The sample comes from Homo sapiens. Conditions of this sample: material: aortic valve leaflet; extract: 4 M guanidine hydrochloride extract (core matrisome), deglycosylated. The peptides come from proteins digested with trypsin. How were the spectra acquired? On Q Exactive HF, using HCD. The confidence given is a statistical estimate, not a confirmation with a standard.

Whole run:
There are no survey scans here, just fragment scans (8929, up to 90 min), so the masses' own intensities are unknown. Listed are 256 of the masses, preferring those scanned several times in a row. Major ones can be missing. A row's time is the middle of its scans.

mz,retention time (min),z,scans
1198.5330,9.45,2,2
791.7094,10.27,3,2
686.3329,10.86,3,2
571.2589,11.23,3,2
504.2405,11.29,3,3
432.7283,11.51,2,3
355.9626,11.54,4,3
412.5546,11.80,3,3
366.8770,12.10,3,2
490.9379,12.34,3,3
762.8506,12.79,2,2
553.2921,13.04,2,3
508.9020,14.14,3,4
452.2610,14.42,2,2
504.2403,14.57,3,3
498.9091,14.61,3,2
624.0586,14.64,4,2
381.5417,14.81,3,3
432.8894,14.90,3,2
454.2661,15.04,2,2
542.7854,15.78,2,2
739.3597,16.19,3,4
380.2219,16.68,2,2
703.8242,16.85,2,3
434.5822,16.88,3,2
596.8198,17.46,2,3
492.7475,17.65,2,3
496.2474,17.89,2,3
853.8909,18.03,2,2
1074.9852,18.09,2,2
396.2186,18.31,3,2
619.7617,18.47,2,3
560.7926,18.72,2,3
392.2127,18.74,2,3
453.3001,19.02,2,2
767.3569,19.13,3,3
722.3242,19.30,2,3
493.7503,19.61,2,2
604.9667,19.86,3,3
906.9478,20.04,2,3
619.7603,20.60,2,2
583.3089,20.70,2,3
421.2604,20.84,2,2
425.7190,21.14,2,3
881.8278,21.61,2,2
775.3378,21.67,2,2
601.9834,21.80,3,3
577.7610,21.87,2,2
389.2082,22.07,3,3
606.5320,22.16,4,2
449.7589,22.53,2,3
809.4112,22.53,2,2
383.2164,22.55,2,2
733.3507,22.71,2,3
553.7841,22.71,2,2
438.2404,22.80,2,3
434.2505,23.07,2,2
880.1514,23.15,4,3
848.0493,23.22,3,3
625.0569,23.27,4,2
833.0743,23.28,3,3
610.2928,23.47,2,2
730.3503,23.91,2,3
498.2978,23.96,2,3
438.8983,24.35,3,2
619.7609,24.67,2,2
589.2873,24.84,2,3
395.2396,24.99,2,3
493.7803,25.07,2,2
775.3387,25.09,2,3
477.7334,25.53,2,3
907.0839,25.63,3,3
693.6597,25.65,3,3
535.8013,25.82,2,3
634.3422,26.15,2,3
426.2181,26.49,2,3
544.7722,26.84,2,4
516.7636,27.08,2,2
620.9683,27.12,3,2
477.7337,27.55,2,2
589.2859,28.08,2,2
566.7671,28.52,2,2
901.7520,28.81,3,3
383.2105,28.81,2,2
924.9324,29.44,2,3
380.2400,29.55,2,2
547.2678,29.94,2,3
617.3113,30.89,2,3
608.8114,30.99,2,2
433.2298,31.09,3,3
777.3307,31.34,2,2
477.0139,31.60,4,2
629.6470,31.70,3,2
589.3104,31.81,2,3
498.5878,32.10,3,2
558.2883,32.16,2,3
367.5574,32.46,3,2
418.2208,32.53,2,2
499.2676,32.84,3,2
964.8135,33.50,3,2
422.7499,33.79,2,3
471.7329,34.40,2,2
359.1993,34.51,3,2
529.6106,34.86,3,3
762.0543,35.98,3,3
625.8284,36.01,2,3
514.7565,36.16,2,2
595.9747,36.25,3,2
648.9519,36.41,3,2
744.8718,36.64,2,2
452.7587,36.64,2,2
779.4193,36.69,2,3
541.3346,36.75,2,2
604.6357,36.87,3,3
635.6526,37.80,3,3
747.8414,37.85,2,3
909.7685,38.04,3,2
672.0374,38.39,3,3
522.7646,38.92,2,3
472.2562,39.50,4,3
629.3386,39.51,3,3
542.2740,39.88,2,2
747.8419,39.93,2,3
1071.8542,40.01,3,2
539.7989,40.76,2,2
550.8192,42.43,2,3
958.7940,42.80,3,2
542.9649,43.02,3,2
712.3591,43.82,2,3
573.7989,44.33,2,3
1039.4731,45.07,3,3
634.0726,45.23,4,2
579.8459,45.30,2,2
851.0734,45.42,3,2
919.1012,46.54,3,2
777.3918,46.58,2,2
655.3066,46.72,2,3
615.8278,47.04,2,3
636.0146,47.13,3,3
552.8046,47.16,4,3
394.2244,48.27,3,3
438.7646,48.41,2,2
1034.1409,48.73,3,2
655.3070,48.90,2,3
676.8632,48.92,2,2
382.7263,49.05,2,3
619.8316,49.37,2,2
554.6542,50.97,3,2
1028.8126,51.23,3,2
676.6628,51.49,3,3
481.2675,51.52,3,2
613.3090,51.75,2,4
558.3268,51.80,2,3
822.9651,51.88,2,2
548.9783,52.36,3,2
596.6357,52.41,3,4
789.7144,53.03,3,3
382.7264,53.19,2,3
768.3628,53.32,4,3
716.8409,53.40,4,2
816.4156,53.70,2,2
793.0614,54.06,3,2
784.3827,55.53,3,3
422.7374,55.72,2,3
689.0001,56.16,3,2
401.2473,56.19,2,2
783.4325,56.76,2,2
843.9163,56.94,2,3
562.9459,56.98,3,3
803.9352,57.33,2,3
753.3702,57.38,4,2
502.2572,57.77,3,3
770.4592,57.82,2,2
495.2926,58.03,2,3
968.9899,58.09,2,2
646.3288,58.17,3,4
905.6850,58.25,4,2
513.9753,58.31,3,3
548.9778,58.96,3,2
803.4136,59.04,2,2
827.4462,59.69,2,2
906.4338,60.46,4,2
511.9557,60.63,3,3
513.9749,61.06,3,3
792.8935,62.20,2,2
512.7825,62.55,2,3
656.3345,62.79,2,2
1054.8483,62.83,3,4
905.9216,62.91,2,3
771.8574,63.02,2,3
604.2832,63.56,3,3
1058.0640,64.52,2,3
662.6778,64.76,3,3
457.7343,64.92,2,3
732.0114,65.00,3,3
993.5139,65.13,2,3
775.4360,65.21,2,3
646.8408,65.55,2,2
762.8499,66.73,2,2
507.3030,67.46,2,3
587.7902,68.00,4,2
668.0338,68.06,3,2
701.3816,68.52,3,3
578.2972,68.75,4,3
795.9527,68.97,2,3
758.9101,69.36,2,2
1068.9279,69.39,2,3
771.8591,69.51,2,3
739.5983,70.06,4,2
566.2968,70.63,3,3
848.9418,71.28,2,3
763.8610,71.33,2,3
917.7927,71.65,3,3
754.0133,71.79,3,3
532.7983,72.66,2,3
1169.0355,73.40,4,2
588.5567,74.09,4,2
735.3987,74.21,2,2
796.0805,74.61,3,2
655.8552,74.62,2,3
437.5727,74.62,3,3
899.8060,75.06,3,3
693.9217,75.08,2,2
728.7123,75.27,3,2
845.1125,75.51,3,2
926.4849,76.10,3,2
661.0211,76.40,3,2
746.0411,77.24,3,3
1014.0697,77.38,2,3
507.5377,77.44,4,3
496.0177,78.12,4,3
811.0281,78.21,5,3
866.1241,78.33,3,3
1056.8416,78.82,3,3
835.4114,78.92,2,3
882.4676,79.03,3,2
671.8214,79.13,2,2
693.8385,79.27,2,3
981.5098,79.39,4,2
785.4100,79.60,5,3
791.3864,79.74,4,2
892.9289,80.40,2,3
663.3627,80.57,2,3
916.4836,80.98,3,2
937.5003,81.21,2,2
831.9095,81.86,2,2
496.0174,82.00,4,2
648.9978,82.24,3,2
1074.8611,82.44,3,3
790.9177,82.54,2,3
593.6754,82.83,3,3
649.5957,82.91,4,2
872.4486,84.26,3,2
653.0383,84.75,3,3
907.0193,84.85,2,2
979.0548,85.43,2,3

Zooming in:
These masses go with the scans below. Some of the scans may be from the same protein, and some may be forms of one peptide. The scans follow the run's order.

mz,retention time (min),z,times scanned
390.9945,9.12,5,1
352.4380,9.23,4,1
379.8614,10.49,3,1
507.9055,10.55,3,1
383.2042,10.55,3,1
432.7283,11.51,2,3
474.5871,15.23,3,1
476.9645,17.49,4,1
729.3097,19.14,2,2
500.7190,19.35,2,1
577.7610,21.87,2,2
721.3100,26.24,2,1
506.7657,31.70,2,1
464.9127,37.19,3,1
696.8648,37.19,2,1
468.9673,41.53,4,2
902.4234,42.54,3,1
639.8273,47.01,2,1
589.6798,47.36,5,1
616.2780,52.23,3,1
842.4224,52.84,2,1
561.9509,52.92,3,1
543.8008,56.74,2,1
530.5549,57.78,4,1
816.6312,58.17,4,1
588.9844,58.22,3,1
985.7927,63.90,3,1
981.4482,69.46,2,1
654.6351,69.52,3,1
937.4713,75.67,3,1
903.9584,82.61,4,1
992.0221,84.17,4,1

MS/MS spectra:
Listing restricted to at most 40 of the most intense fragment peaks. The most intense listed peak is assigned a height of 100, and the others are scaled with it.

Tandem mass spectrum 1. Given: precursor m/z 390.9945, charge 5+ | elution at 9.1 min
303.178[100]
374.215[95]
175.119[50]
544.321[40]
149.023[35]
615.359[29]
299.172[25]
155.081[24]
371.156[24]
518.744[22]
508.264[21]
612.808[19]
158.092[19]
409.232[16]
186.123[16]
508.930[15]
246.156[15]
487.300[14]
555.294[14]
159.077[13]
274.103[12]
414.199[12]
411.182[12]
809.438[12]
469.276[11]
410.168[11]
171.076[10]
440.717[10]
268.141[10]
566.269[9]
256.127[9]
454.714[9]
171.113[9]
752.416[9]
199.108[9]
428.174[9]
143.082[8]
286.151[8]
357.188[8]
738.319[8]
Candidate: VGSAQPSPPDDLDAGGLAQR
Match probability: 0.90
Peak identities: 175.119 [y1]; 303.178 [y2]; 374.215 [y3]; 487.300 [y4]; 544.321 [y5]; 508.264 [y10^2]; 158.092 [y1-NH3]; 286.151 [y2-NH3]; 357.188 [y3-NH3]; 159.077 [int SA]; 171.113 [int GL]; 299.172 [int AGGL]

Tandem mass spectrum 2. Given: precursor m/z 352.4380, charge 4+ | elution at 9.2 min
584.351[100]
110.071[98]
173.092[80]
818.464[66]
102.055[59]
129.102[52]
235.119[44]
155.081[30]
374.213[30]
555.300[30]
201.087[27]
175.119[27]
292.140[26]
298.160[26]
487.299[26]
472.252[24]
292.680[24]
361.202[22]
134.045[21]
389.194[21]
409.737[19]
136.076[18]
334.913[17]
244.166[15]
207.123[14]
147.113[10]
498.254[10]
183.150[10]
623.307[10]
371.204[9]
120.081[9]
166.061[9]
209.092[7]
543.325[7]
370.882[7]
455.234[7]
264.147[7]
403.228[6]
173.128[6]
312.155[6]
Candidate: AEPPGHPHPLAQR
Match probability: 0.99
Peak identities: 175.119 [y1]; 374.213 [y3]; 487.299 [y4]; 584.351 [y5]; 292.680 [y5^2]; 818.464 [y7]; 409.737 [y7^2]; 555.300 [y10^2]; 201.087 [b2]; 173.092 [a2]; 155.081 [int PG]; 207.123 [int HP-CO]; 235.119 [int HP]; 292.140 [int PGH]; 389.194 [int PPGH]; 623.307 [int PPGHPH]; 102.055 [imm(E)]; 110.071 [imm(H)]

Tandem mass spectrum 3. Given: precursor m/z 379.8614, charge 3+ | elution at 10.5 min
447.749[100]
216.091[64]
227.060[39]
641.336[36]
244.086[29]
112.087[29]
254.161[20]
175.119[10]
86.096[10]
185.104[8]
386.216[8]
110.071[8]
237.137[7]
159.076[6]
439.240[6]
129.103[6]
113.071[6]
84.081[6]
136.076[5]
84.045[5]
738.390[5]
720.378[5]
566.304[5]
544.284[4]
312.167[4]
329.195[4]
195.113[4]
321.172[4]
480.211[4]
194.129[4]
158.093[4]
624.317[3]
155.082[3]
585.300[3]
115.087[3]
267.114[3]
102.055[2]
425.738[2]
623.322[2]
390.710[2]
Candidate: GERGPPGPAGSR
Match probability: 0.90
Peak identities: 175.119 [y1]; 544.284 [y6]; 641.336 [y7]; 321.172 [y7^2]; 738.390 [y8]; 158.093 [y1-NH3]; 623.322 [y7-H2O]; 312.167 [y7-H2O^2]; 720.378 [y8-H2O]; 159.076 [a2]; 84.045 [imm(E-H2O)]; 102.055 [imm(E)]; 112.087 [imm(R-NH3)]

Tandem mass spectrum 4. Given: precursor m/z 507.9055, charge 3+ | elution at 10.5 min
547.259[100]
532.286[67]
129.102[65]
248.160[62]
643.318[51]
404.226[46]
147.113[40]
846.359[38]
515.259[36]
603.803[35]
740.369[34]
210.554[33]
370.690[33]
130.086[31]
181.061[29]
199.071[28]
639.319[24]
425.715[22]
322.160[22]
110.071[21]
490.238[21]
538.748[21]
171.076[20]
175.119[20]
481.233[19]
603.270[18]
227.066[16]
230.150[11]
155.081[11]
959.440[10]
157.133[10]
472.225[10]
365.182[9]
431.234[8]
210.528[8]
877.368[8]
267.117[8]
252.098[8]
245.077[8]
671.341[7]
Candidate: EDALNETRESETK
Match probability: 0.99
Peak identities: 147.113 [y1]; 248.160 [y2]; 425.715 [y7^2]; 490.238 [y8^2]; 547.259 [y9^2]; 603.803 [y10^2]; 639.319 [y11^2]; 245.077 [b2]; 129.102 [y1-H2O]; 130.086 [y1-NH3]; 230.150 [y2-H2O]; 481.233 [y8-H2O^2]; 538.748 [y9-NH3^2]; 227.066 [b2-H2O]

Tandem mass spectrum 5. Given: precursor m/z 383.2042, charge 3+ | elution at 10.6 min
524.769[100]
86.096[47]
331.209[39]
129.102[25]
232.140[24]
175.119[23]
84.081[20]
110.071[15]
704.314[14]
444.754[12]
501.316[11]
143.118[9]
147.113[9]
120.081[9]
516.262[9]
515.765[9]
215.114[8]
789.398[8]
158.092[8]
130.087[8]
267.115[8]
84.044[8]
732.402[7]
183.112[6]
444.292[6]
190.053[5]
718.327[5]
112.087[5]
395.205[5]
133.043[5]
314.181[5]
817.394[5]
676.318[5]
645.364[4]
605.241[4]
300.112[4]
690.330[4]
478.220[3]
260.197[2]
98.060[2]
Candidate: VC[Carbamidomethyl]RSGSGLVGR
Match probability: 0.99
Peak identities: 175.119 [y1]; 232.140 [y2]; 331.209 [y3]; 444.292 [y4]; 501.316 [y5]; 645.364 [y7]; 732.402 [y8]; 444.754 [y9^2]; 524.769 [y10^2]; 704.314 [b7]; 817.394 [b8]; 158.092 [y1-NH3]; 215.114 [y2-NH3]; 314.181 [y3-NH3]; 515.765 [y10-H2O^2]; 676.318 [a7]; 789.398 [a8]; 86.096 [imm(L/I)]; 112.087 [imm(R-NH3)]; 133.043 [imm(C(cam))]; 516.262 [y10-H2O^2 M+1]

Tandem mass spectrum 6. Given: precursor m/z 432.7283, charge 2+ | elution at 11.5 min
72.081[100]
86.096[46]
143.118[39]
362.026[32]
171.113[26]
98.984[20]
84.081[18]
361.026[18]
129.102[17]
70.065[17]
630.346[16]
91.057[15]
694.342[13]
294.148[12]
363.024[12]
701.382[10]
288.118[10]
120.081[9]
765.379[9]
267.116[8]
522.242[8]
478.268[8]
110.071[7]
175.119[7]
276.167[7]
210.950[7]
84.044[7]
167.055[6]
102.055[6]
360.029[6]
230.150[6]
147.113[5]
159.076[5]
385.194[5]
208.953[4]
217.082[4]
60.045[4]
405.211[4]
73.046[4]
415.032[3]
Candidate: VASEALM[Oxidation]K
Match probability: 0.99
Peak identities: 147.113 [y1]; 294.148 [y2]; 478.268 [y4]; 694.342 [y6]; 765.379 [y7]; 171.113 [b2]; 129.102 [y1-H2O]; 630.346 [y6-CH4SO]; 701.382 [y7-CH4SO]; 143.118 [a2]; 230.150 [a3]; 159.076 [int AS]; 217.082 [int SE]; 288.118 [int ASE]; 60.045 [imm(S)]; 72.081 [imm(V)]; 84.044 [imm(E-H2O)]; 84.081 [imm(K-NH3)]; 86.096 [imm(L/I)]; 102.055 [imm(E)]

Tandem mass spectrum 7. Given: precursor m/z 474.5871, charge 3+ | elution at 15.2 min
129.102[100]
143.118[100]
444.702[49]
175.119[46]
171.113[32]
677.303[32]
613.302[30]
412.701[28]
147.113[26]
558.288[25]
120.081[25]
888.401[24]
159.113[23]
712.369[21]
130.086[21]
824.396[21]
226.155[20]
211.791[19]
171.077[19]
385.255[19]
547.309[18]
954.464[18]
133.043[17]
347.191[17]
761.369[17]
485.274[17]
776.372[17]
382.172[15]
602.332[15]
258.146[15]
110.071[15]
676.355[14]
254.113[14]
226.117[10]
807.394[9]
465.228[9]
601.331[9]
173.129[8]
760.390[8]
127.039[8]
Candidate: KNPKFMETVAEK
Match probability: 0.99
Peak identities: 147.113 [y1]; 347.191 [y3]; 547.309 [y5]; 676.355 [y6]; 807.394 [y7]; 954.464 [y8]; 129.102 [y1-H2O]; 130.086 [y1-NH3]; 258.146 [y2-H2O]; 226.117 [b2-NH3]; 120.081 [imm(F)]

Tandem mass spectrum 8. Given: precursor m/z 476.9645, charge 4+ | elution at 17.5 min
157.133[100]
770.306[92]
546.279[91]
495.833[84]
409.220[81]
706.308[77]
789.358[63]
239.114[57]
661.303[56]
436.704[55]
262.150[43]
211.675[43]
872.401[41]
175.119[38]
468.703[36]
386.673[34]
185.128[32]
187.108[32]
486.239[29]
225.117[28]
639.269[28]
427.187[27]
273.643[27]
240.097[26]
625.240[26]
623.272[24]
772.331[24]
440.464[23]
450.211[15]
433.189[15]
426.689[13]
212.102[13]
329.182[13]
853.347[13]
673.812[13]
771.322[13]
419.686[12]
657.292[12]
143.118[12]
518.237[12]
Candidate: QQTHM[Oxidation]LDVM[Oxidation]QDHFSR
Match probability: 0.99
Peak identities: 175.119 [y1]; 262.150 [y2]; 409.220 [y3]; 546.279 [y4]; 273.643 [y4^2]; 661.303 [y5]; 789.358 [y6]; 468.703 [y7^2]; 518.237 [y8^2]; 772.331 [y6-NH3]; 386.673 [y6-NH3^2]; 872.401 [y7-CH4SO]; 436.704 [y7-CH4SO^2]; 486.239 [y8-CH4SO^2]; 239.114 [b2-H2O]; 240.097 [b2-NH3]; 625.240 [b5-NH3]; 853.347 [b7-NH3]; 426.689 [b7-H2O^2]

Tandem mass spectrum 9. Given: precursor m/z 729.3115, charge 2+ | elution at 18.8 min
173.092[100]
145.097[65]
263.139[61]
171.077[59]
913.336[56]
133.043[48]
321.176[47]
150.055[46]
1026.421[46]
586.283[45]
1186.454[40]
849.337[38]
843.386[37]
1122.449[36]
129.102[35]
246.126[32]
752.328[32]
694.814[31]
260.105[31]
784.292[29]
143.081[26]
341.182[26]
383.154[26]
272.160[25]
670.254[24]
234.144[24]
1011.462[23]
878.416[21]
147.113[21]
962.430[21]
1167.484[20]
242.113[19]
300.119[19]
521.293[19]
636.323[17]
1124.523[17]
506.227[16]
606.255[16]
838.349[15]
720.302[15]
Candidate: TAVC[Carbamidomethyl]IENSC[Carbamidomethyl]M[Oxidation]EK
Match probability: 0.90
Peak identities: 147.113 [y1]; 670.254 [y5]; 784.292 [y6]; 913.336 [y7]; 1026.421 [y8]; 1186.454 [y9]; 173.092 [b2]; 272.160 [b3]; 129.102 [y1-H2O]; 606.255 [y5-CH4SO]; 849.337 [y7-CH4SO]; 962.430 [y8-CH4SO]; 1122.449 [y9-CH4SO]; 145.097 [a2]; 720.302 [precursor-H2O^2]; 133.043 [imm(C(cam))]

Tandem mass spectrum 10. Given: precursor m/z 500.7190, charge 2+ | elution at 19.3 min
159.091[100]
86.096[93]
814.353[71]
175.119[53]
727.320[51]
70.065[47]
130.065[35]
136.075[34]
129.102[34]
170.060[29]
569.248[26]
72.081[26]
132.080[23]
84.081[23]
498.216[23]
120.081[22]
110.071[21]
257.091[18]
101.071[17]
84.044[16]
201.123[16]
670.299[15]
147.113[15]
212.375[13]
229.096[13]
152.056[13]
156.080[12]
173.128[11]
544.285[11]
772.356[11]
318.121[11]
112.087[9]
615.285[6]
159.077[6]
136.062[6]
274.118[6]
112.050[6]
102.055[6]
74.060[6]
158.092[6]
Candidate: WSGTAYC[Carbamidomethyl]R
Match probability: 0.99
Peak identities: 175.119 [y1]; 498.216 [y3]; 569.248 [y4]; 670.299 [y5]; 727.320 [y6]; 814.353 [y7]; 274.118 [b2]; 158.092 [y1-NH3]; 318.121 [y2-NH3]; 159.077 [int GT]; 74.060 [imm(T)]; 112.087 [imm(R-NH3)]; 136.075 [imm(Y)]; 159.091 [imm(W)]

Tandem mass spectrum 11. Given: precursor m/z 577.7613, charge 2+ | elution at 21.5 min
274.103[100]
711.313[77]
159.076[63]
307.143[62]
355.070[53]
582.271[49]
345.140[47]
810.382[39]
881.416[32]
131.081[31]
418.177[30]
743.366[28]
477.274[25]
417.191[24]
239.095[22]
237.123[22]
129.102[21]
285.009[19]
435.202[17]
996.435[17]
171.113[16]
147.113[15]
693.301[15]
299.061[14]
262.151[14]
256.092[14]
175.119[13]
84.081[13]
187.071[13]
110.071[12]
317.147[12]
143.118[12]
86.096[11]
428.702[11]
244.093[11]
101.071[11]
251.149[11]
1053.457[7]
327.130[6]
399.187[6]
Candidate: TGDAVEFQC[Carbamidomethyl]K
Match probability: 0.99
Peak identities: 147.113 [y1]; 307.143 [y2]; 435.202 [y3]; 582.271 [y4]; 711.313 [y5]; 810.382 [y6]; 881.416 [y7]; 1053.457 [y9]; 159.076 [b2]; 274.103 [b3]; 345.140 [b4]; 129.102 [y1-H2O]; 417.191 [y3-H2O]; 418.177 [y3-NH3]; 693.301 [y5-H2O]; 256.092 [b3-H2O]; 327.130 [b4-H2O]; 131.081 [a2]; 317.147 [a4]; 143.118 [int AV-CO]; 171.113 [int AV]; 187.071 [int DA]; 244.093 [int GDA]; 84.081 [imm(K-NH3)]; 101.071 [imm(Q)]

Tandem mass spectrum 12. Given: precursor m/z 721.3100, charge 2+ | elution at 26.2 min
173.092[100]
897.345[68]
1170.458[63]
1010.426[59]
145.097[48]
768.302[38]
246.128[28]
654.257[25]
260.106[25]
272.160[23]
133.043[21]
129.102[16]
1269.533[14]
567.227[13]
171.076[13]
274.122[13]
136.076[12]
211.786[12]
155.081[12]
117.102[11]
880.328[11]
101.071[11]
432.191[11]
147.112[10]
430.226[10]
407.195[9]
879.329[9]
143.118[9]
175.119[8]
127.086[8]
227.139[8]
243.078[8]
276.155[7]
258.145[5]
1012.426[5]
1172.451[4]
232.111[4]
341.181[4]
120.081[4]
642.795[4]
Relative to scan 9, this peptide measures about 16.00 Da lighter. Shared peaks include scan 9's b2, b3 and y1. Shifted by that mass: scan 9's y5 to 654.257, y6 to 768.302, y7 to 897.345, y8 to 1010.426, y9 to 1170.458.
Candidate: TAVC[Carbamidomethyl]IENSC[Carbamidomethyl]MEK
Match probability: 0.99
Peak identities: 147.112 [y1]; 276.155 [y2]; 407.195 [y3]; 567.227 [y4]; 654.257 [y5]; 768.302 [y6]; 897.345 [y7]; 1010.426 [y8]; 1170.458 [y9]; 1269.533 [y10]; 173.092 [b2]; 272.160 [b3]; 432.191 [b4]; 129.102 [y1-H2O]; 258.145 [y2-H2O]; 879.329 [y7-H2O]; 155.081 [b2-H2O]; 145.097 [a2]; 232.111 [int VC[Carbamidomethyl]-CO]; 246.128 [int C[Carbamidomethyl]I-CO]; 260.106 [int VC[Carbamidomethyl]]; 274.122 [int C[Carbamidomethyl]I]; 133.043 [imm(C(cam))]

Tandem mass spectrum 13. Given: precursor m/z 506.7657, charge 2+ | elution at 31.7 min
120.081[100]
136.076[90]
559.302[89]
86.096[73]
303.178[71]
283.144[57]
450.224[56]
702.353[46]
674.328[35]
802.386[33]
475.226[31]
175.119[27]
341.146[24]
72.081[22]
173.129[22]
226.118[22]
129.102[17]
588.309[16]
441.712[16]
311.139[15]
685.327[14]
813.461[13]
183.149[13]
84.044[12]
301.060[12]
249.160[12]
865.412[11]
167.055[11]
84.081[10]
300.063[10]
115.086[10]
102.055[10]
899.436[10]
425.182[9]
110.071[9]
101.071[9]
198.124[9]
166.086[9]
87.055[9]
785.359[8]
Candidate: LPQDPVGMR
Match probability: 0.99
Peak identities: 175.119 [y1]; 559.302 [y5]; 674.328 [y6]; 802.386 [y7]; 899.436 [y8]; 450.224 [y8^2]; 785.359 [y7-NH3]; 441.712 [y8-NH3^2]; 183.149 [a2]; 341.146 [int PQD]; 72.081 [imm(V)]; 84.044 [imm(Q-NH3)]; 86.096 [imm(L/I)]; 101.071 [imm(Q)]
Looks chimeric with: FYNIGDQR, charge 2, m/z 506.75; its peaks: 303.178 [y2]; 311.139 [b2]; 425.182 [b3]; 475.226 [y4]; 588.309 [y5]; 702.353 [y6]; 865.412 [y7]

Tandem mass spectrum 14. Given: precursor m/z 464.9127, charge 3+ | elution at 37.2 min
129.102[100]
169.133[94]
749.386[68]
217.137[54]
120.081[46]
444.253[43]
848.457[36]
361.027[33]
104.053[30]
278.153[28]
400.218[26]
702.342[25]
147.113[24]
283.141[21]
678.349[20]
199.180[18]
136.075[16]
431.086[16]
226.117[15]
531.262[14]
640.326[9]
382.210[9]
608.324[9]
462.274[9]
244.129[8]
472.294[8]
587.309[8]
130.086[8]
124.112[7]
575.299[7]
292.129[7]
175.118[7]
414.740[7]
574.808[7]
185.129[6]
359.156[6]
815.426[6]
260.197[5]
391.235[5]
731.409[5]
Candidate: IMGDKVASEALMK
Match probability: 0.99
Peak identities: 147.113 [y1]; 278.153 [y2]; 391.235 [y3]; 462.274 [y4]; 678.349 [y6]; 749.386 [y7]; 848.457 [y8]; 574.808 [y11^2]; 640.326 [y12^2]; 129.102 [y1-H2O]; 130.086 [y1-NH3]; 217.137 [a2]; 359.156 [int ASEA]; 400.218 [int GDKV]; 104.053 [imm(M)]

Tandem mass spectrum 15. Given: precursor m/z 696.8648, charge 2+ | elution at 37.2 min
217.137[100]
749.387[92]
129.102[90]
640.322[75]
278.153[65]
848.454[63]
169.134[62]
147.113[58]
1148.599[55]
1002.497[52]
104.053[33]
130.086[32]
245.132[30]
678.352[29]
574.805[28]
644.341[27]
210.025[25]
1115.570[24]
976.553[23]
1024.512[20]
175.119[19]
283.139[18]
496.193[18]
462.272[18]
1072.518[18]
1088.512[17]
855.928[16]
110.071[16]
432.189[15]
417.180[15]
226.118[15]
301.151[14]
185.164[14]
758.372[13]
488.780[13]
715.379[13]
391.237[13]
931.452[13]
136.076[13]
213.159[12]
Same neutral mass as scan 14, in a different charge state and at about the same time. The peaks in common include that scan's y2, y3, y4, y6, y7, y8, y11^2 and y12^2.
Candidate: IMGDKVASEALMK
Match probability: 0.99
Peak identities: 147.113 [y1]; 278.153 [y2]; 391.237 [y3]; 462.272 [y4]; 678.352 [y6]; 749.387 [y7]; 848.454 [y8]; 976.553 [y9]; 488.780 [y9^2]; 1148.599 [y11]; 574.805 [y11^2]; 640.322 [y12^2]; 245.132 [b2]; 417.180 [b4]; 644.341 [b6]; 715.379 [b7]; 931.452 [b9]; 1002.497 [b10]; 1115.570 [b11]; 129.102 [y1-H2O]; 130.086 [y1-NH3]; 217.137 [a2]; 301.151 [int GDK]; 432.189 [int MGDK]; 104.053 [imm(M)]

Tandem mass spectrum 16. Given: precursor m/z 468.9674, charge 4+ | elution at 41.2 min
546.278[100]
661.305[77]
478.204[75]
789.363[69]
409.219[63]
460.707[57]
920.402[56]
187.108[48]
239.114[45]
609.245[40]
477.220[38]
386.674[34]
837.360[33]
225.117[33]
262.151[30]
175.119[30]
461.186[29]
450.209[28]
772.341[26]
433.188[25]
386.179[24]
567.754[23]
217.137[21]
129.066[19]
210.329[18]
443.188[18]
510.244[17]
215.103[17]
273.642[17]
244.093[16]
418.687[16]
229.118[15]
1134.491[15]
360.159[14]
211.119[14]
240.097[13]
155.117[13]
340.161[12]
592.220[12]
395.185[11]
Compared with scan 8, this peptide measures about 31.99 Da lighter. Shared peaks include that scan's y1, y2, y3, y4, y4^2, y5 and y6.
Candidate: QQTHMLDVMQDHFSR
Match probability: 0.99
Peak identities: 175.119 [y1]; 262.151 [y2]; 409.219 [y3]; 546.278 [y4]; 273.642 [y4^2]; 661.305 [y5]; 789.363 [y6]; 395.185 [y6^2]; 920.402 [y7]; 460.707 [y7^2]; 510.244 [y8^2]; 1134.491 [y9]; 567.754 [y9^2]; 772.341 [y6-NH3]; 386.179 [y6-H2O^2]; 386.674 [y6-NH3^2]; 239.114 [b2-H2O]; 240.097 [b2-NH3]; 340.161 [b3-H2O]; 478.204 [b4-NH3]; 609.245 [b5-NH3]; 837.360 [b7-NH3]; 418.687 [b7-H2O^2]; 187.108 [int DV-CO]; 215.103 [int DV]; 229.118 [int LD]; 244.093 [int QD]; 360.159 [int MLD]

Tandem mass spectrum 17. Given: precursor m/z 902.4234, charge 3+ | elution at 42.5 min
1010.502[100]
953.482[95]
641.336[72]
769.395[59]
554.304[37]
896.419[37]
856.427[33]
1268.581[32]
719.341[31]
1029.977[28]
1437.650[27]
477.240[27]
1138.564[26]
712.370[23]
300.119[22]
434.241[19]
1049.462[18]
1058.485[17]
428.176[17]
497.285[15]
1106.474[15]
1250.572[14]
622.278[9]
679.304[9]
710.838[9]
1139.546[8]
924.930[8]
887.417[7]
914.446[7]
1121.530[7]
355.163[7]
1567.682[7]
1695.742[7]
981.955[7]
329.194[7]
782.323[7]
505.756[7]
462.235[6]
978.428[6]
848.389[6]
Candidate: no peptide assigned

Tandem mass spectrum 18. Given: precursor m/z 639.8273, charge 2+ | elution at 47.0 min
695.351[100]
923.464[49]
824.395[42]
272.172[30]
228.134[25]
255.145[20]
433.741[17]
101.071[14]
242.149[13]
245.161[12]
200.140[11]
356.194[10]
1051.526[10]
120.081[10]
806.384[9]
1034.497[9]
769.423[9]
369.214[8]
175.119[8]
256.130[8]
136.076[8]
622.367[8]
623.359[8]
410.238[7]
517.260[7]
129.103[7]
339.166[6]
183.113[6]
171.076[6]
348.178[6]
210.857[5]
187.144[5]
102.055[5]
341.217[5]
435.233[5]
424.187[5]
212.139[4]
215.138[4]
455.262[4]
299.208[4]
Candidate: GGLQVEPYYPR
Match probability: 0.99
Peak identities: 175.119 [y1]; 272.172 [y2]; 435.233 [y3]; 695.351 [y5]; 348.178 [y5^2]; 824.395 [y6]; 923.464 [y7]; 1051.526 [y8]; 228.134 [b3]; 356.194 [b4]; 455.262 [b5]; 255.145 [y2-NH3]; 806.384 [y6-H2O]; 1034.497 [y8-NH3]; 517.260 [y8-H2O^2]; 339.166 [b4-NH3]; 200.140 [a3]; 242.149 [int LQ]; 341.217 [int LQV]; 424.187 [int PYY]; 101.071 [imm(Q)]; 102.055 [imm(E)]; 136.076 [imm(Y)]

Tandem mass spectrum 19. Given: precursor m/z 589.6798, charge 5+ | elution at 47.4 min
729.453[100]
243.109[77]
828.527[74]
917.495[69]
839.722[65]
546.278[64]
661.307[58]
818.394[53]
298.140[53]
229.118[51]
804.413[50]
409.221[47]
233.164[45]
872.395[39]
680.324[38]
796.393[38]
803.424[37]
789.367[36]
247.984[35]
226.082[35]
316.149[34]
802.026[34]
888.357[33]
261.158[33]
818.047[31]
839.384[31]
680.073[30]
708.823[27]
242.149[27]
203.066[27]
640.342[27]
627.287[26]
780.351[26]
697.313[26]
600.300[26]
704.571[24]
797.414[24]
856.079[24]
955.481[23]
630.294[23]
Against scan 8, the neutral mass is about 1039.53 Da heavier. Shared peaks include that scan's y3, y4, y5 and y6.
Candidate: IDSLLENDRQQTHM[Oxidation]LDVMQDHFSR
Match probability: 0.50
Other possibilities: IDSLLENDRQQTHMLDVM[Oxidation]QDHFSR (prob. 0.40)
Too few site-determining ions to place the modification firmly.
Peak identities (best match): 409.221 [y3]; 546.278 [y4]; 661.307 [y5]; 789.367 [y6]; 630.294 [y15^3]; 839.384 [y20^3]; 229.118 [b2]; 316.149 [b3]; 872.395 [y14-NH3^2]; 298.140 [b3-H2O]; 839.722 [y20^3 M+1]

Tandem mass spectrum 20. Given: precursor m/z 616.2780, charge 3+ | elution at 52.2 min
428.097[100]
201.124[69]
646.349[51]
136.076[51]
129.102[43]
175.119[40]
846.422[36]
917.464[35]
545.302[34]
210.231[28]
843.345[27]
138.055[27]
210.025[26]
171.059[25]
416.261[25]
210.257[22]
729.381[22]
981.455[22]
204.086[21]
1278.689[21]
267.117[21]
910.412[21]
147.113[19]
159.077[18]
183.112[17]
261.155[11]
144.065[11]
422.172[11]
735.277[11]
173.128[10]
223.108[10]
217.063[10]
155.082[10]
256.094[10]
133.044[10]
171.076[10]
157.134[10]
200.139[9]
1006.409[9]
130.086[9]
Candidate: unidentified

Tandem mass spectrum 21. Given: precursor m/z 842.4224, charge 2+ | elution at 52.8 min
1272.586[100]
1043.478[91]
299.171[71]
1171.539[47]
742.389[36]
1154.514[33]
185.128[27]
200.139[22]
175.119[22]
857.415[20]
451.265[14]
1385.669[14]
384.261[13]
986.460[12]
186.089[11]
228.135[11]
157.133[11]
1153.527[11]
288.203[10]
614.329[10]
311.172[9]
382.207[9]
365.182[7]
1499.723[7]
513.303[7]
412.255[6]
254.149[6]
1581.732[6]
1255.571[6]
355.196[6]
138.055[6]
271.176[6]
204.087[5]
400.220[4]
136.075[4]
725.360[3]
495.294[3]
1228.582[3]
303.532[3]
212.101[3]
Candidate: LANLTQGEDQYYLR
Match probability: 0.99
Peak identities: 175.119 [y1]; 288.203 [y2]; 451.265 [y3]; 614.329 [y4]; 742.389 [y5]; 857.415 [y6]; 986.460 [y7]; 1043.478 [y8]; 1171.539 [y9]; 1272.586 [y10]; 1385.669 [y11]; 1499.723 [y12]; 185.128 [b2]; 299.171 [b3]; 412.255 [b4]; 513.303 [b5]; 725.360 [y5-NH3]; 1153.527 [y9-H2O]; 1154.514 [y9-NH3]; 495.294 [b5-H2O]; 157.133 [a2]; 271.176 [a3]; 384.261 [a4]; 186.089 [int AN]; 200.139 [int NL-CO]; 228.135 [int NL]; 400.220 [int ANLT]; 136.075 [imm(Y)]

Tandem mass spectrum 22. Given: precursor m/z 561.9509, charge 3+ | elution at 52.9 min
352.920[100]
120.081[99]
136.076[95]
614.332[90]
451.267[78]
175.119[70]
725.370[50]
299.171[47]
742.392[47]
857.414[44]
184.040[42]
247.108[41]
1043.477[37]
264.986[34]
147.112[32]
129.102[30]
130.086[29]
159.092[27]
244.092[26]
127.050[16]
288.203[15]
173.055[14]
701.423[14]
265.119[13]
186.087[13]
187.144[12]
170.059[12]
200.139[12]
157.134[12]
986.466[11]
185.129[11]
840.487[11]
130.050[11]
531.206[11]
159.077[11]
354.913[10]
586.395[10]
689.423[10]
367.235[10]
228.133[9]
The same neutral mass as scan 21, at another charge and at about the same time. The peaks in common include scan 21's y1, y2, y3, y4, y5, y6, y7 and y8.
Candidate: LANLTQGEDQYYLR
Match probability: 0.99
Peak identities: 175.119 [y1]; 288.203 [y2]; 451.267 [y3]; 614.332 [y4]; 742.392 [y5]; 857.414 [y6]; 986.466 [y7]; 1043.477 [y8]; 185.129 [b2]; 299.171 [b3]; 725.370 [y5-NH3]; 157.134 [a2]; 186.087 [int AN]; 200.139 [int NL-CO]; 228.133 [int NL]; 244.092 [int DQ]; 136.076 [imm(Y)]

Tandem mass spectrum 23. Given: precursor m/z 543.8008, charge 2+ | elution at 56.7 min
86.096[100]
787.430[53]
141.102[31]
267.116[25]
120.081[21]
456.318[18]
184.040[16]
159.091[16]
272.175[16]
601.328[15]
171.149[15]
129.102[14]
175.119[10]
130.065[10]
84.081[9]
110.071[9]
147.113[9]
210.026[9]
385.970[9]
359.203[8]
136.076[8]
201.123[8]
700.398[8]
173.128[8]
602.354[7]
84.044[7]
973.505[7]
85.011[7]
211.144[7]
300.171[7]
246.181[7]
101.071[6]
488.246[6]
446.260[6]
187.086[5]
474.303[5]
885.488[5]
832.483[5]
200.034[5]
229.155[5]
Candidate: IWSVLESPR
Match probability: 0.99
Peak identities: 175.119 [y1]; 272.175 [y2]; 359.203 [y3]; 488.246 [y4]; 601.328 [y5]; 700.398 [y6]; 787.430 [y7]; 973.505 [y8]; 300.171 [b2]; 84.044 [imm(E-H2O)]; 86.096 [imm(L/I)]; 159.091 [imm(W)]

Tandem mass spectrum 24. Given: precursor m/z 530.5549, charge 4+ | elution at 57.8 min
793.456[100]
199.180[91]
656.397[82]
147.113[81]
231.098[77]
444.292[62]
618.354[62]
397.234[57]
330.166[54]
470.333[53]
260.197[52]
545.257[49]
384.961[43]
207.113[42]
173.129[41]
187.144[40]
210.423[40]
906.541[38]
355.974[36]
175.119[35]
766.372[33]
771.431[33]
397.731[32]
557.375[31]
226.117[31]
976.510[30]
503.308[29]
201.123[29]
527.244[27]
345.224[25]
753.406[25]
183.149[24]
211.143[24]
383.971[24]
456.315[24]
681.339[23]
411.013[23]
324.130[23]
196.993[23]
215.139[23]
Candidate: LIKEGETITEVIHGEPIIK
Match probability: 0.99
Peak identities: 147.113 [y1]; 260.197 [y2]; 187.144 [y3^2]; 470.333 [y4]; 656.397 [y6]; 793.456 [y7]; 397.234 [y7^2]; 906.541 [y8]; 503.308 [y9^2]; 618.354 [y11^2]; 771.431 [b7]; 199.180 [a2]; 183.149 [int PI-CO]; 211.143 [int PI]; 215.139 [int TI]; 231.098 [int ET]; 324.130 [int HGE]; 330.166 [int TEV]

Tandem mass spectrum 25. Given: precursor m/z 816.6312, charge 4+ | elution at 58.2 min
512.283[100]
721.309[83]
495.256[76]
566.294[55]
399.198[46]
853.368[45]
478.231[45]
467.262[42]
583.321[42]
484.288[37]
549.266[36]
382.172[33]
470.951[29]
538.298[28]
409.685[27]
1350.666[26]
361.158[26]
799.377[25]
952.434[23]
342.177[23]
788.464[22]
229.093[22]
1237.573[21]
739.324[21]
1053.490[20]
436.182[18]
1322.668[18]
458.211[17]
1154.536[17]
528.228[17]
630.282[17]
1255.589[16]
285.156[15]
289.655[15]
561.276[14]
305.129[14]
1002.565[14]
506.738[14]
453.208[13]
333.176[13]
Candidate: REQFC[Carbamidomethyl]PPPPQIPN[Deamidated]AQNMTTTVNYQDGEK selected as M+2
Match probability: 0.35
Other possibilities: REQFC[Carbamidomethyl]PPPPQIPNAQN[Deamidated]MTTTVNYQDGEK selected as M+2 (prob. 0.30); REQFC[Carbamidomethyl]PPPPQIPNAQNMTTTVNYQDGEK selected as M+3 (prob. 0.15); REQFC[Carbamidomethyl]PPPPQIPNAQ[Deamidated]NMTTTVNYQDGEK selected as M+2 (prob. 0.10)
The extra dalton could be deamidation or an isotope peak.
Peak identities (best match): 333.176 [y3]; 739.324 [y6]; 853.368 [y7]; 952.434 [y8]; 1053.490 [y9]; 1154.536 [y10]; 1255.589 [y11]; 561.276 [b4]; 721.309 [b5]; 361.158 [b5^2]; 409.685 [b6^2]; 458.211 [b7^2]; 506.738 [b8^2]; 1237.573 [b10]; 1350.666 [b11]; 1322.668 [a11]; 478.231 [int TVNY]

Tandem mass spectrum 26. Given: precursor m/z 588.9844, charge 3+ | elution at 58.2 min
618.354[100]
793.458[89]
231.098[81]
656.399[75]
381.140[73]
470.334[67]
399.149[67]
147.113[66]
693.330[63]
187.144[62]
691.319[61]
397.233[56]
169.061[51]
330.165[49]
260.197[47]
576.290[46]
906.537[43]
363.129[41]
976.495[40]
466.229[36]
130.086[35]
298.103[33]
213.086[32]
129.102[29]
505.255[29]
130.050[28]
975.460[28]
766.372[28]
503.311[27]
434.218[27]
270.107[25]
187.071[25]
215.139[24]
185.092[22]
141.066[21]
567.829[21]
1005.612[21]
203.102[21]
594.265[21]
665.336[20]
Against scan 24, this peptide measures about 354.26 Da lighter. Shared peaks include that scan's y3^2, y4, y6, y7, y7^2, y8, y9^2 and y11^2.
Candidate: EGETITEVIHGEPIIK
Match probability: 0.99
Peak identities: 147.113 [y1]; 260.197 [y2]; 187.144 [y3^2]; 470.334 [y4]; 656.399 [y6]; 793.458 [y7]; 397.233 [y7^2]; 906.537 [y8]; 1005.612 [y9]; 503.311 [y9^2]; 567.829 [y10^2]; 618.354 [y11^2]; 187.071 [b2]; 129.102 [y1-H2O]; 130.086 [y1-NH3]; 169.061 [b2-H2O]; 298.103 [b3-H2O]; 399.149 [b4-H2O]; 203.102 [int ET-CO]; 213.086 [int ET-H2O]; 215.139 [int TI]; 231.098 [int ET]; 330.165 [int TEV]

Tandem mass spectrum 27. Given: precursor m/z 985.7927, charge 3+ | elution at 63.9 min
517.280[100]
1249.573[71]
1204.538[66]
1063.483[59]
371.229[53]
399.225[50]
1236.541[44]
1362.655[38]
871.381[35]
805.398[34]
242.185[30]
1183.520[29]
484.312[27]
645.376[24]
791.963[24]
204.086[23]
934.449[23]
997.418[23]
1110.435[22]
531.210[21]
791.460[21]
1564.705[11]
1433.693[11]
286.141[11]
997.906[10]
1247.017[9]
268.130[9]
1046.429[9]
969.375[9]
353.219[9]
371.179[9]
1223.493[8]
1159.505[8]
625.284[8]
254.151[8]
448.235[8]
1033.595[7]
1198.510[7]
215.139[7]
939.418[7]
Candidate: LKELP[Oxidation]GVC[Carbamidomethyl]NETMMALWEEC[Carbamidomethyl]KPC[Carbamidomethyl]LK selected as M+3
Match probability: 0.50
Other possibilities: LKELPGVC[Carbamidomethyl]N[Deamidated]ETM[Oxidation]MALWEEC[Carbamidomethyl]KPC[Carbamidomethyl]LK selected as M+2 (prob. 0.35)
Peak identities (best match): 517.280 [y4]; 645.376 [y5]; 805.398 [y6]; 934.449 [y7]; 1063.483 [y8]; 1249.573 [y9]; 625.284 [y9^2]; 1362.655 [y10]; 1433.693 [y11]; 242.185 [b2]; 371.229 [b3]; 484.312 [b4]; 353.219 [b3-H2O]; 448.235 [b8-H2O^2]

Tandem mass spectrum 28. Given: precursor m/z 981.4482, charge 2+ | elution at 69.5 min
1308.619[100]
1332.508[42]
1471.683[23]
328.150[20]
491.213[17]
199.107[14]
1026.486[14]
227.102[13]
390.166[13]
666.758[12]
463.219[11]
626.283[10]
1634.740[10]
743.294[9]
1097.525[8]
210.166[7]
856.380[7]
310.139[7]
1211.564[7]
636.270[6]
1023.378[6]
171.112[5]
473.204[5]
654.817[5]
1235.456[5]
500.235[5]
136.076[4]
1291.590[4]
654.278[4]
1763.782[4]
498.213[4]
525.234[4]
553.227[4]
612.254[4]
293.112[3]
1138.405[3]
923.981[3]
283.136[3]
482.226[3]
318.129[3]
Candidate: TPEYYPNAGLIMNYC[Carbamidomethyl]R
Match probability: 0.99
Peak identities: 498.213 [y3]; 612.254 [y4]; 743.294 [y5]; 856.380 [y6]; 1026.486 [y8]; 1097.525 [y9]; 1211.564 [y10]; 1308.619 [y11]; 654.817 [y11^2]; 1471.683 [y12]; 1634.740 [y13]; 1763.782 [y14]; 199.107 [b2]; 328.150 [b3]; 491.213 [b4]; 654.278 [b5]; 1291.590 [y11-NH3]; 310.139 [b3-H2O]; 473.204 [b4-H2O]; 636.270 [b5-H2O]; 171.112 [a2]; 463.219 [a4]; 626.283 [a5]; 227.102 [int PE]; 293.112 [int EY]; 390.166 [int PEY]; 553.227 [int PEYY]; 136.076 [imm(Y)]

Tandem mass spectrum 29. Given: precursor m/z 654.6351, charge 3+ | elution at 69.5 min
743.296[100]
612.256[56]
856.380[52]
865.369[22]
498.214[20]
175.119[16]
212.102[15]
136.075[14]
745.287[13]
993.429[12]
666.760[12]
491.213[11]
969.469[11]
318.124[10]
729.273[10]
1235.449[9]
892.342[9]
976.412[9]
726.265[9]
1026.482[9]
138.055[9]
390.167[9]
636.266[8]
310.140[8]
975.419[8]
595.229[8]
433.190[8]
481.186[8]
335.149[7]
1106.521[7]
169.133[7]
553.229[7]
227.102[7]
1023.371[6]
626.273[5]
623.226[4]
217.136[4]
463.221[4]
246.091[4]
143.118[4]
Same neutral mass as scan 28, at another charge and at about the same time. Shared peaks include scan 28's b4, y3, y4, y5, y6 and y8.
Candidate: TPEYYPNAGLIMNYC[Carbamidomethyl]R
Match probability: 0.99
Peak identities: 175.119 [y1]; 335.149 [y2]; 498.214 [y3]; 612.256 [y4]; 743.296 [y5]; 856.380 [y6]; 969.469 [y7]; 1026.482 [y8]; 491.213 [b4]; 865.369 [b7]; 993.429 [b9]; 1106.521 [b10]; 318.124 [y2-NH3]; 481.186 [y3-NH3]; 595.229 [y4-NH3]; 726.265 [y5-NH3]; 310.140 [b3-H2O]; 636.266 [b5-H2O]; 975.419 [b9-H2O]; 976.412 [b9-NH3]; 463.221 [a4]; 212.102 [int PN]; 227.102 [int PE]; 246.091 [int MN]; 390.167 [int PEY]; 553.229 [int PEYY]; 136.075 [imm(Y)]

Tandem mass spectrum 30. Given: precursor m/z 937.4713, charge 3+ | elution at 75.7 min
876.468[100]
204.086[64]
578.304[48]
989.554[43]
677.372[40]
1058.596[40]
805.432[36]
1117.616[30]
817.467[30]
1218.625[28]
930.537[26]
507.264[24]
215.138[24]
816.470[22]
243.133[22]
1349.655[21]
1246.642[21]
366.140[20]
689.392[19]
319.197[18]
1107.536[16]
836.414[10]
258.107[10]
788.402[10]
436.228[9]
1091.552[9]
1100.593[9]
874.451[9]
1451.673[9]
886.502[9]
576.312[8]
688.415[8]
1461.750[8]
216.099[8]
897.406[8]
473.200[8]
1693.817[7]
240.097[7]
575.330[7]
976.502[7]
Candidate: LEPVHLQLQC[Carbamidomethyl]MSQEQLAQVAAN[Deamidated]ATK selected as M+2
Match probability: 0.75
Other possibilities: LEPVHLQLQC[Carbamidomethyl]MSQEQLAQ[Deamidated]VAANATK selected as M+2 (prob. 0.10)
Peak identities (best match): 319.197 [y3]; 874.451 [y9]; 243.133 [b2]; 576.312 [b5]; 689.392 [b6]; 930.537 [b8]; 1058.596 [b9]; 1218.625 [b10]; 1349.655 [b11]; 1693.817 [b14]; 215.138 [a2]; 258.107 [int AAN[Deamidated]]; 473.200 [int SQEQ]; 575.330 [int PVHLQ]; 688.415 [int PVHLQL]

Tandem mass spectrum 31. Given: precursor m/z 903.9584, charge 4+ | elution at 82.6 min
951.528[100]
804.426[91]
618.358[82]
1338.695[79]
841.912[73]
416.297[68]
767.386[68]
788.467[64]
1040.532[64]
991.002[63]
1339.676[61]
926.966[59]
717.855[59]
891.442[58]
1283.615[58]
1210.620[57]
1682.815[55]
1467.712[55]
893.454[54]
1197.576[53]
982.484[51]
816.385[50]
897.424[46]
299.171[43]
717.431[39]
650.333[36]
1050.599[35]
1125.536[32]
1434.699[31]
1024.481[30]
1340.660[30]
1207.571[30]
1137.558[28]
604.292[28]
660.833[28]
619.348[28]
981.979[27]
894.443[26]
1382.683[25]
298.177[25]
Candidate: GQN[Deamidated]QTQRPFFLNVVQAVSQEGAC[Carbamidomethyl]VYAVSDLRK selected as M+2
Match probability: 0.30
Other possibilities: GQNQTQRPFFLN[Deamidated]VVQAVSQEGAC[Carbamidomethyl]VYAVSDLRK selected as M+2 (prob. 0.30); GQNQTQRPFFLNVVQAVSQEGAC[Carbamidomethyl]VYAVSDLRK selected as M+3 (prob. 0.05); GQ[Deamidated]NQTQRPFFLNVVQAVSQEGAC[Carbamidomethyl]VYAVSDLRK selected as M+2 (prob. 0.05)
The extra dalton could be deamidation or an isotope peak.
Peak identities (best match): 416.297 [y3]; 618.358 [y5]; 717.431 [y6]; 788.467 [y7]; 951.528 [y8]; 1050.599 [y9]; 1210.620 [y10]; 1338.695 [y12]; 1467.712 [y13]; 1682.815 [y15]; 841.912 [y15^2]; 891.442 [y16^2]; 926.966 [y17^2]; 991.002 [y18^2]; 1040.532 [y19^2]; 660.833 [y12-H2O^2]; 981.979 [y18-H2O^2]; 982.484 [y18-NH3^2]; 299.171 [int VQA]

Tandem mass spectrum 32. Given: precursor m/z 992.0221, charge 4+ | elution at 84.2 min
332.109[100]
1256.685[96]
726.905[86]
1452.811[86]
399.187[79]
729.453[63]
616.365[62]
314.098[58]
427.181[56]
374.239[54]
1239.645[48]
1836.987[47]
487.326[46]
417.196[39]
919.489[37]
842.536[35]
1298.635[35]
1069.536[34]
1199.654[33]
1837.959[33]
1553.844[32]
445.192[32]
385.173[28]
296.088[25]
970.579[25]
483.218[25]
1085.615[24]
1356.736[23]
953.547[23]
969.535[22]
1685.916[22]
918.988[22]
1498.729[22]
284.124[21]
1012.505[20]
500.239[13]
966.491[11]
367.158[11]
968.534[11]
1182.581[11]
Candidate: ESDIMTTNGVIHVVDKLLYPADTPVGNDQLLEILNK
Match probability: 0.90
Peak identities: 374.239 [y3]; 487.326 [y4]; 616.365 [y5]; 729.453 [y6]; 842.536 [y7]; 970.579 [y8]; 1085.615 [y9]; 1199.654 [y10]; 1256.685 [y11]; 1452.811 [y13]; 726.905 [y13^2]; 1553.844 [y14]; 1836.987 [y17]; 918.988 [y17^2]; 332.109 [b3]; 445.192 [b4]; 1239.645 [y11-NH3]; 314.098 [b3-H2O]; 427.181 [b4-H2O]; 417.196 [a4]; 284.124 [int PAD]; 385.173 [int PADT]; 483.218 [int PVGND]; 919.489 [y17^2 M+1]

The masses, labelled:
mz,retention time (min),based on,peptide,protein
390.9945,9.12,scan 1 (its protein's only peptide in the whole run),VGSAQPSPPDDLDAGGLAQR,EHBP1L1 (rests on one peptide)
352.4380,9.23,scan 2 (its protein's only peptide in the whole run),AEPPGHPHPLAQR,ADAMTS5 (rests on one peptide)
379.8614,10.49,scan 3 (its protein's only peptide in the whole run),GERGPPGPAGSR,COL7A1 (rests on one peptide)
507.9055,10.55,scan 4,EDALNETRESETK,CLU
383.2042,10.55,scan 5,VC[Carbamidomethyl]RSGSGLVGR,CLU
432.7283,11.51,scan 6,VASEALM[Oxidation]K,POSTN
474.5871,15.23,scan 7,KNPKFMETVAEK,CLU
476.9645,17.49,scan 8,QQTHM[Oxidation]LDVM[Oxidation]QDHFSR,CLU
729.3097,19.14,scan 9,TAVC[Carbamidomethyl]IENSC[Carbamidomethyl]M[Oxidation]EK,POSTN
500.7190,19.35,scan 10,WSGTAYC[Carbamidomethyl]R,SRPX2
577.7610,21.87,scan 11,TGDAVEFQC[Carbamidomethyl]K,CFHR5
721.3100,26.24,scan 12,TAVC[Carbamidomethyl]IENSC[Carbamidomethyl]MEK,POSTN
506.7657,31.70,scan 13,LPQDPVGMR,APOA5
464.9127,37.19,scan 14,IMGDKVASEALMK,POSTN
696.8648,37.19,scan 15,IMGDKVASEALMK,POSTN
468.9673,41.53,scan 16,QQTHMLDVMQDHFSR,CLU
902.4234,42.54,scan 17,unassigned,-
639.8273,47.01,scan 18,GGLQVEPYYPR,MMP28
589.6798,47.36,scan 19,IDSLLENDRQQTHM[Oxidation]LDVMQDHFSR (site uncertain),CLU
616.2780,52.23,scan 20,unassigned,-
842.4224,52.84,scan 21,LANLTQGEDQYYLR,CLU
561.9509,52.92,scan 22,LANLTQGEDQYYLR,CLU
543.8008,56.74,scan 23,IWSVLESPR,MAMDC2
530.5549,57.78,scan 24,LIKEGETITEVIHGEPIIK,POSTN
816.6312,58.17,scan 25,REQFC[Carbamidomethyl]PPPPQIPN[Deamidated]AQNMTTTVNYQDGEK selected as M+2 (uncertain),CFHR5
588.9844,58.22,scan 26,EGETITEVIHGEPIIK,POSTN
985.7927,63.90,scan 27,LKELP[Oxidation]GVC[Carbamidomethyl]NETMMALWEEC[Carbamidomethyl]KPC[Carbamidomethyl]LK selected as M+3 (modification uncertain),CLU
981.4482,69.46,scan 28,TPEYYPNAGLIMNYC[Carbamidomethyl]R,LPA
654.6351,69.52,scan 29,TPEYYPNAGLIMNYC[Carbamidomethyl]R,LPA
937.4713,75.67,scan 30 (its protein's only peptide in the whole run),LEPVHLQLQC[Carbamidomethyl]MSQEQLAQVAAN[Deamidated]ATK selected as M+2 (uncertain),PGLYRP2 (rests on one peptide)
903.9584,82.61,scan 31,GQN[Deamidated]QTQRPFFLNVVQAVSQEGAC[Carbamidomethyl]VYAVSDLRK selected as M+2 (only a guess),"GGT5, if the peptide is right"
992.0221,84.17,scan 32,ESDIMTTNGVIHVVDKLLYPADTPVGNDQLLEILNK,POSTN

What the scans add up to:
- Scans 4, 5, 7, 8, 16, 19, 21, 22 and 27: 7 peptides of Clusterin (CLU, P10909). These scans cover residues 82-118, 128-138, 159-182, 372-385 and 426-437 of its 449 residues.
- Scans 6, 9, 12, 14, 15, 24, 26 and 32: 6 peptides of Periostin (POSTN, Q15063). These scans cover residues 290-302, 464-475, 611-646 and 713-731 of its 836 residues.
- Scans 11 and 25: 2 peptides of Complement factor H-related protein 5 (CFHR5, Q9BXR6). These scans cover residues 385-412 and 533-542 of its 569 residues.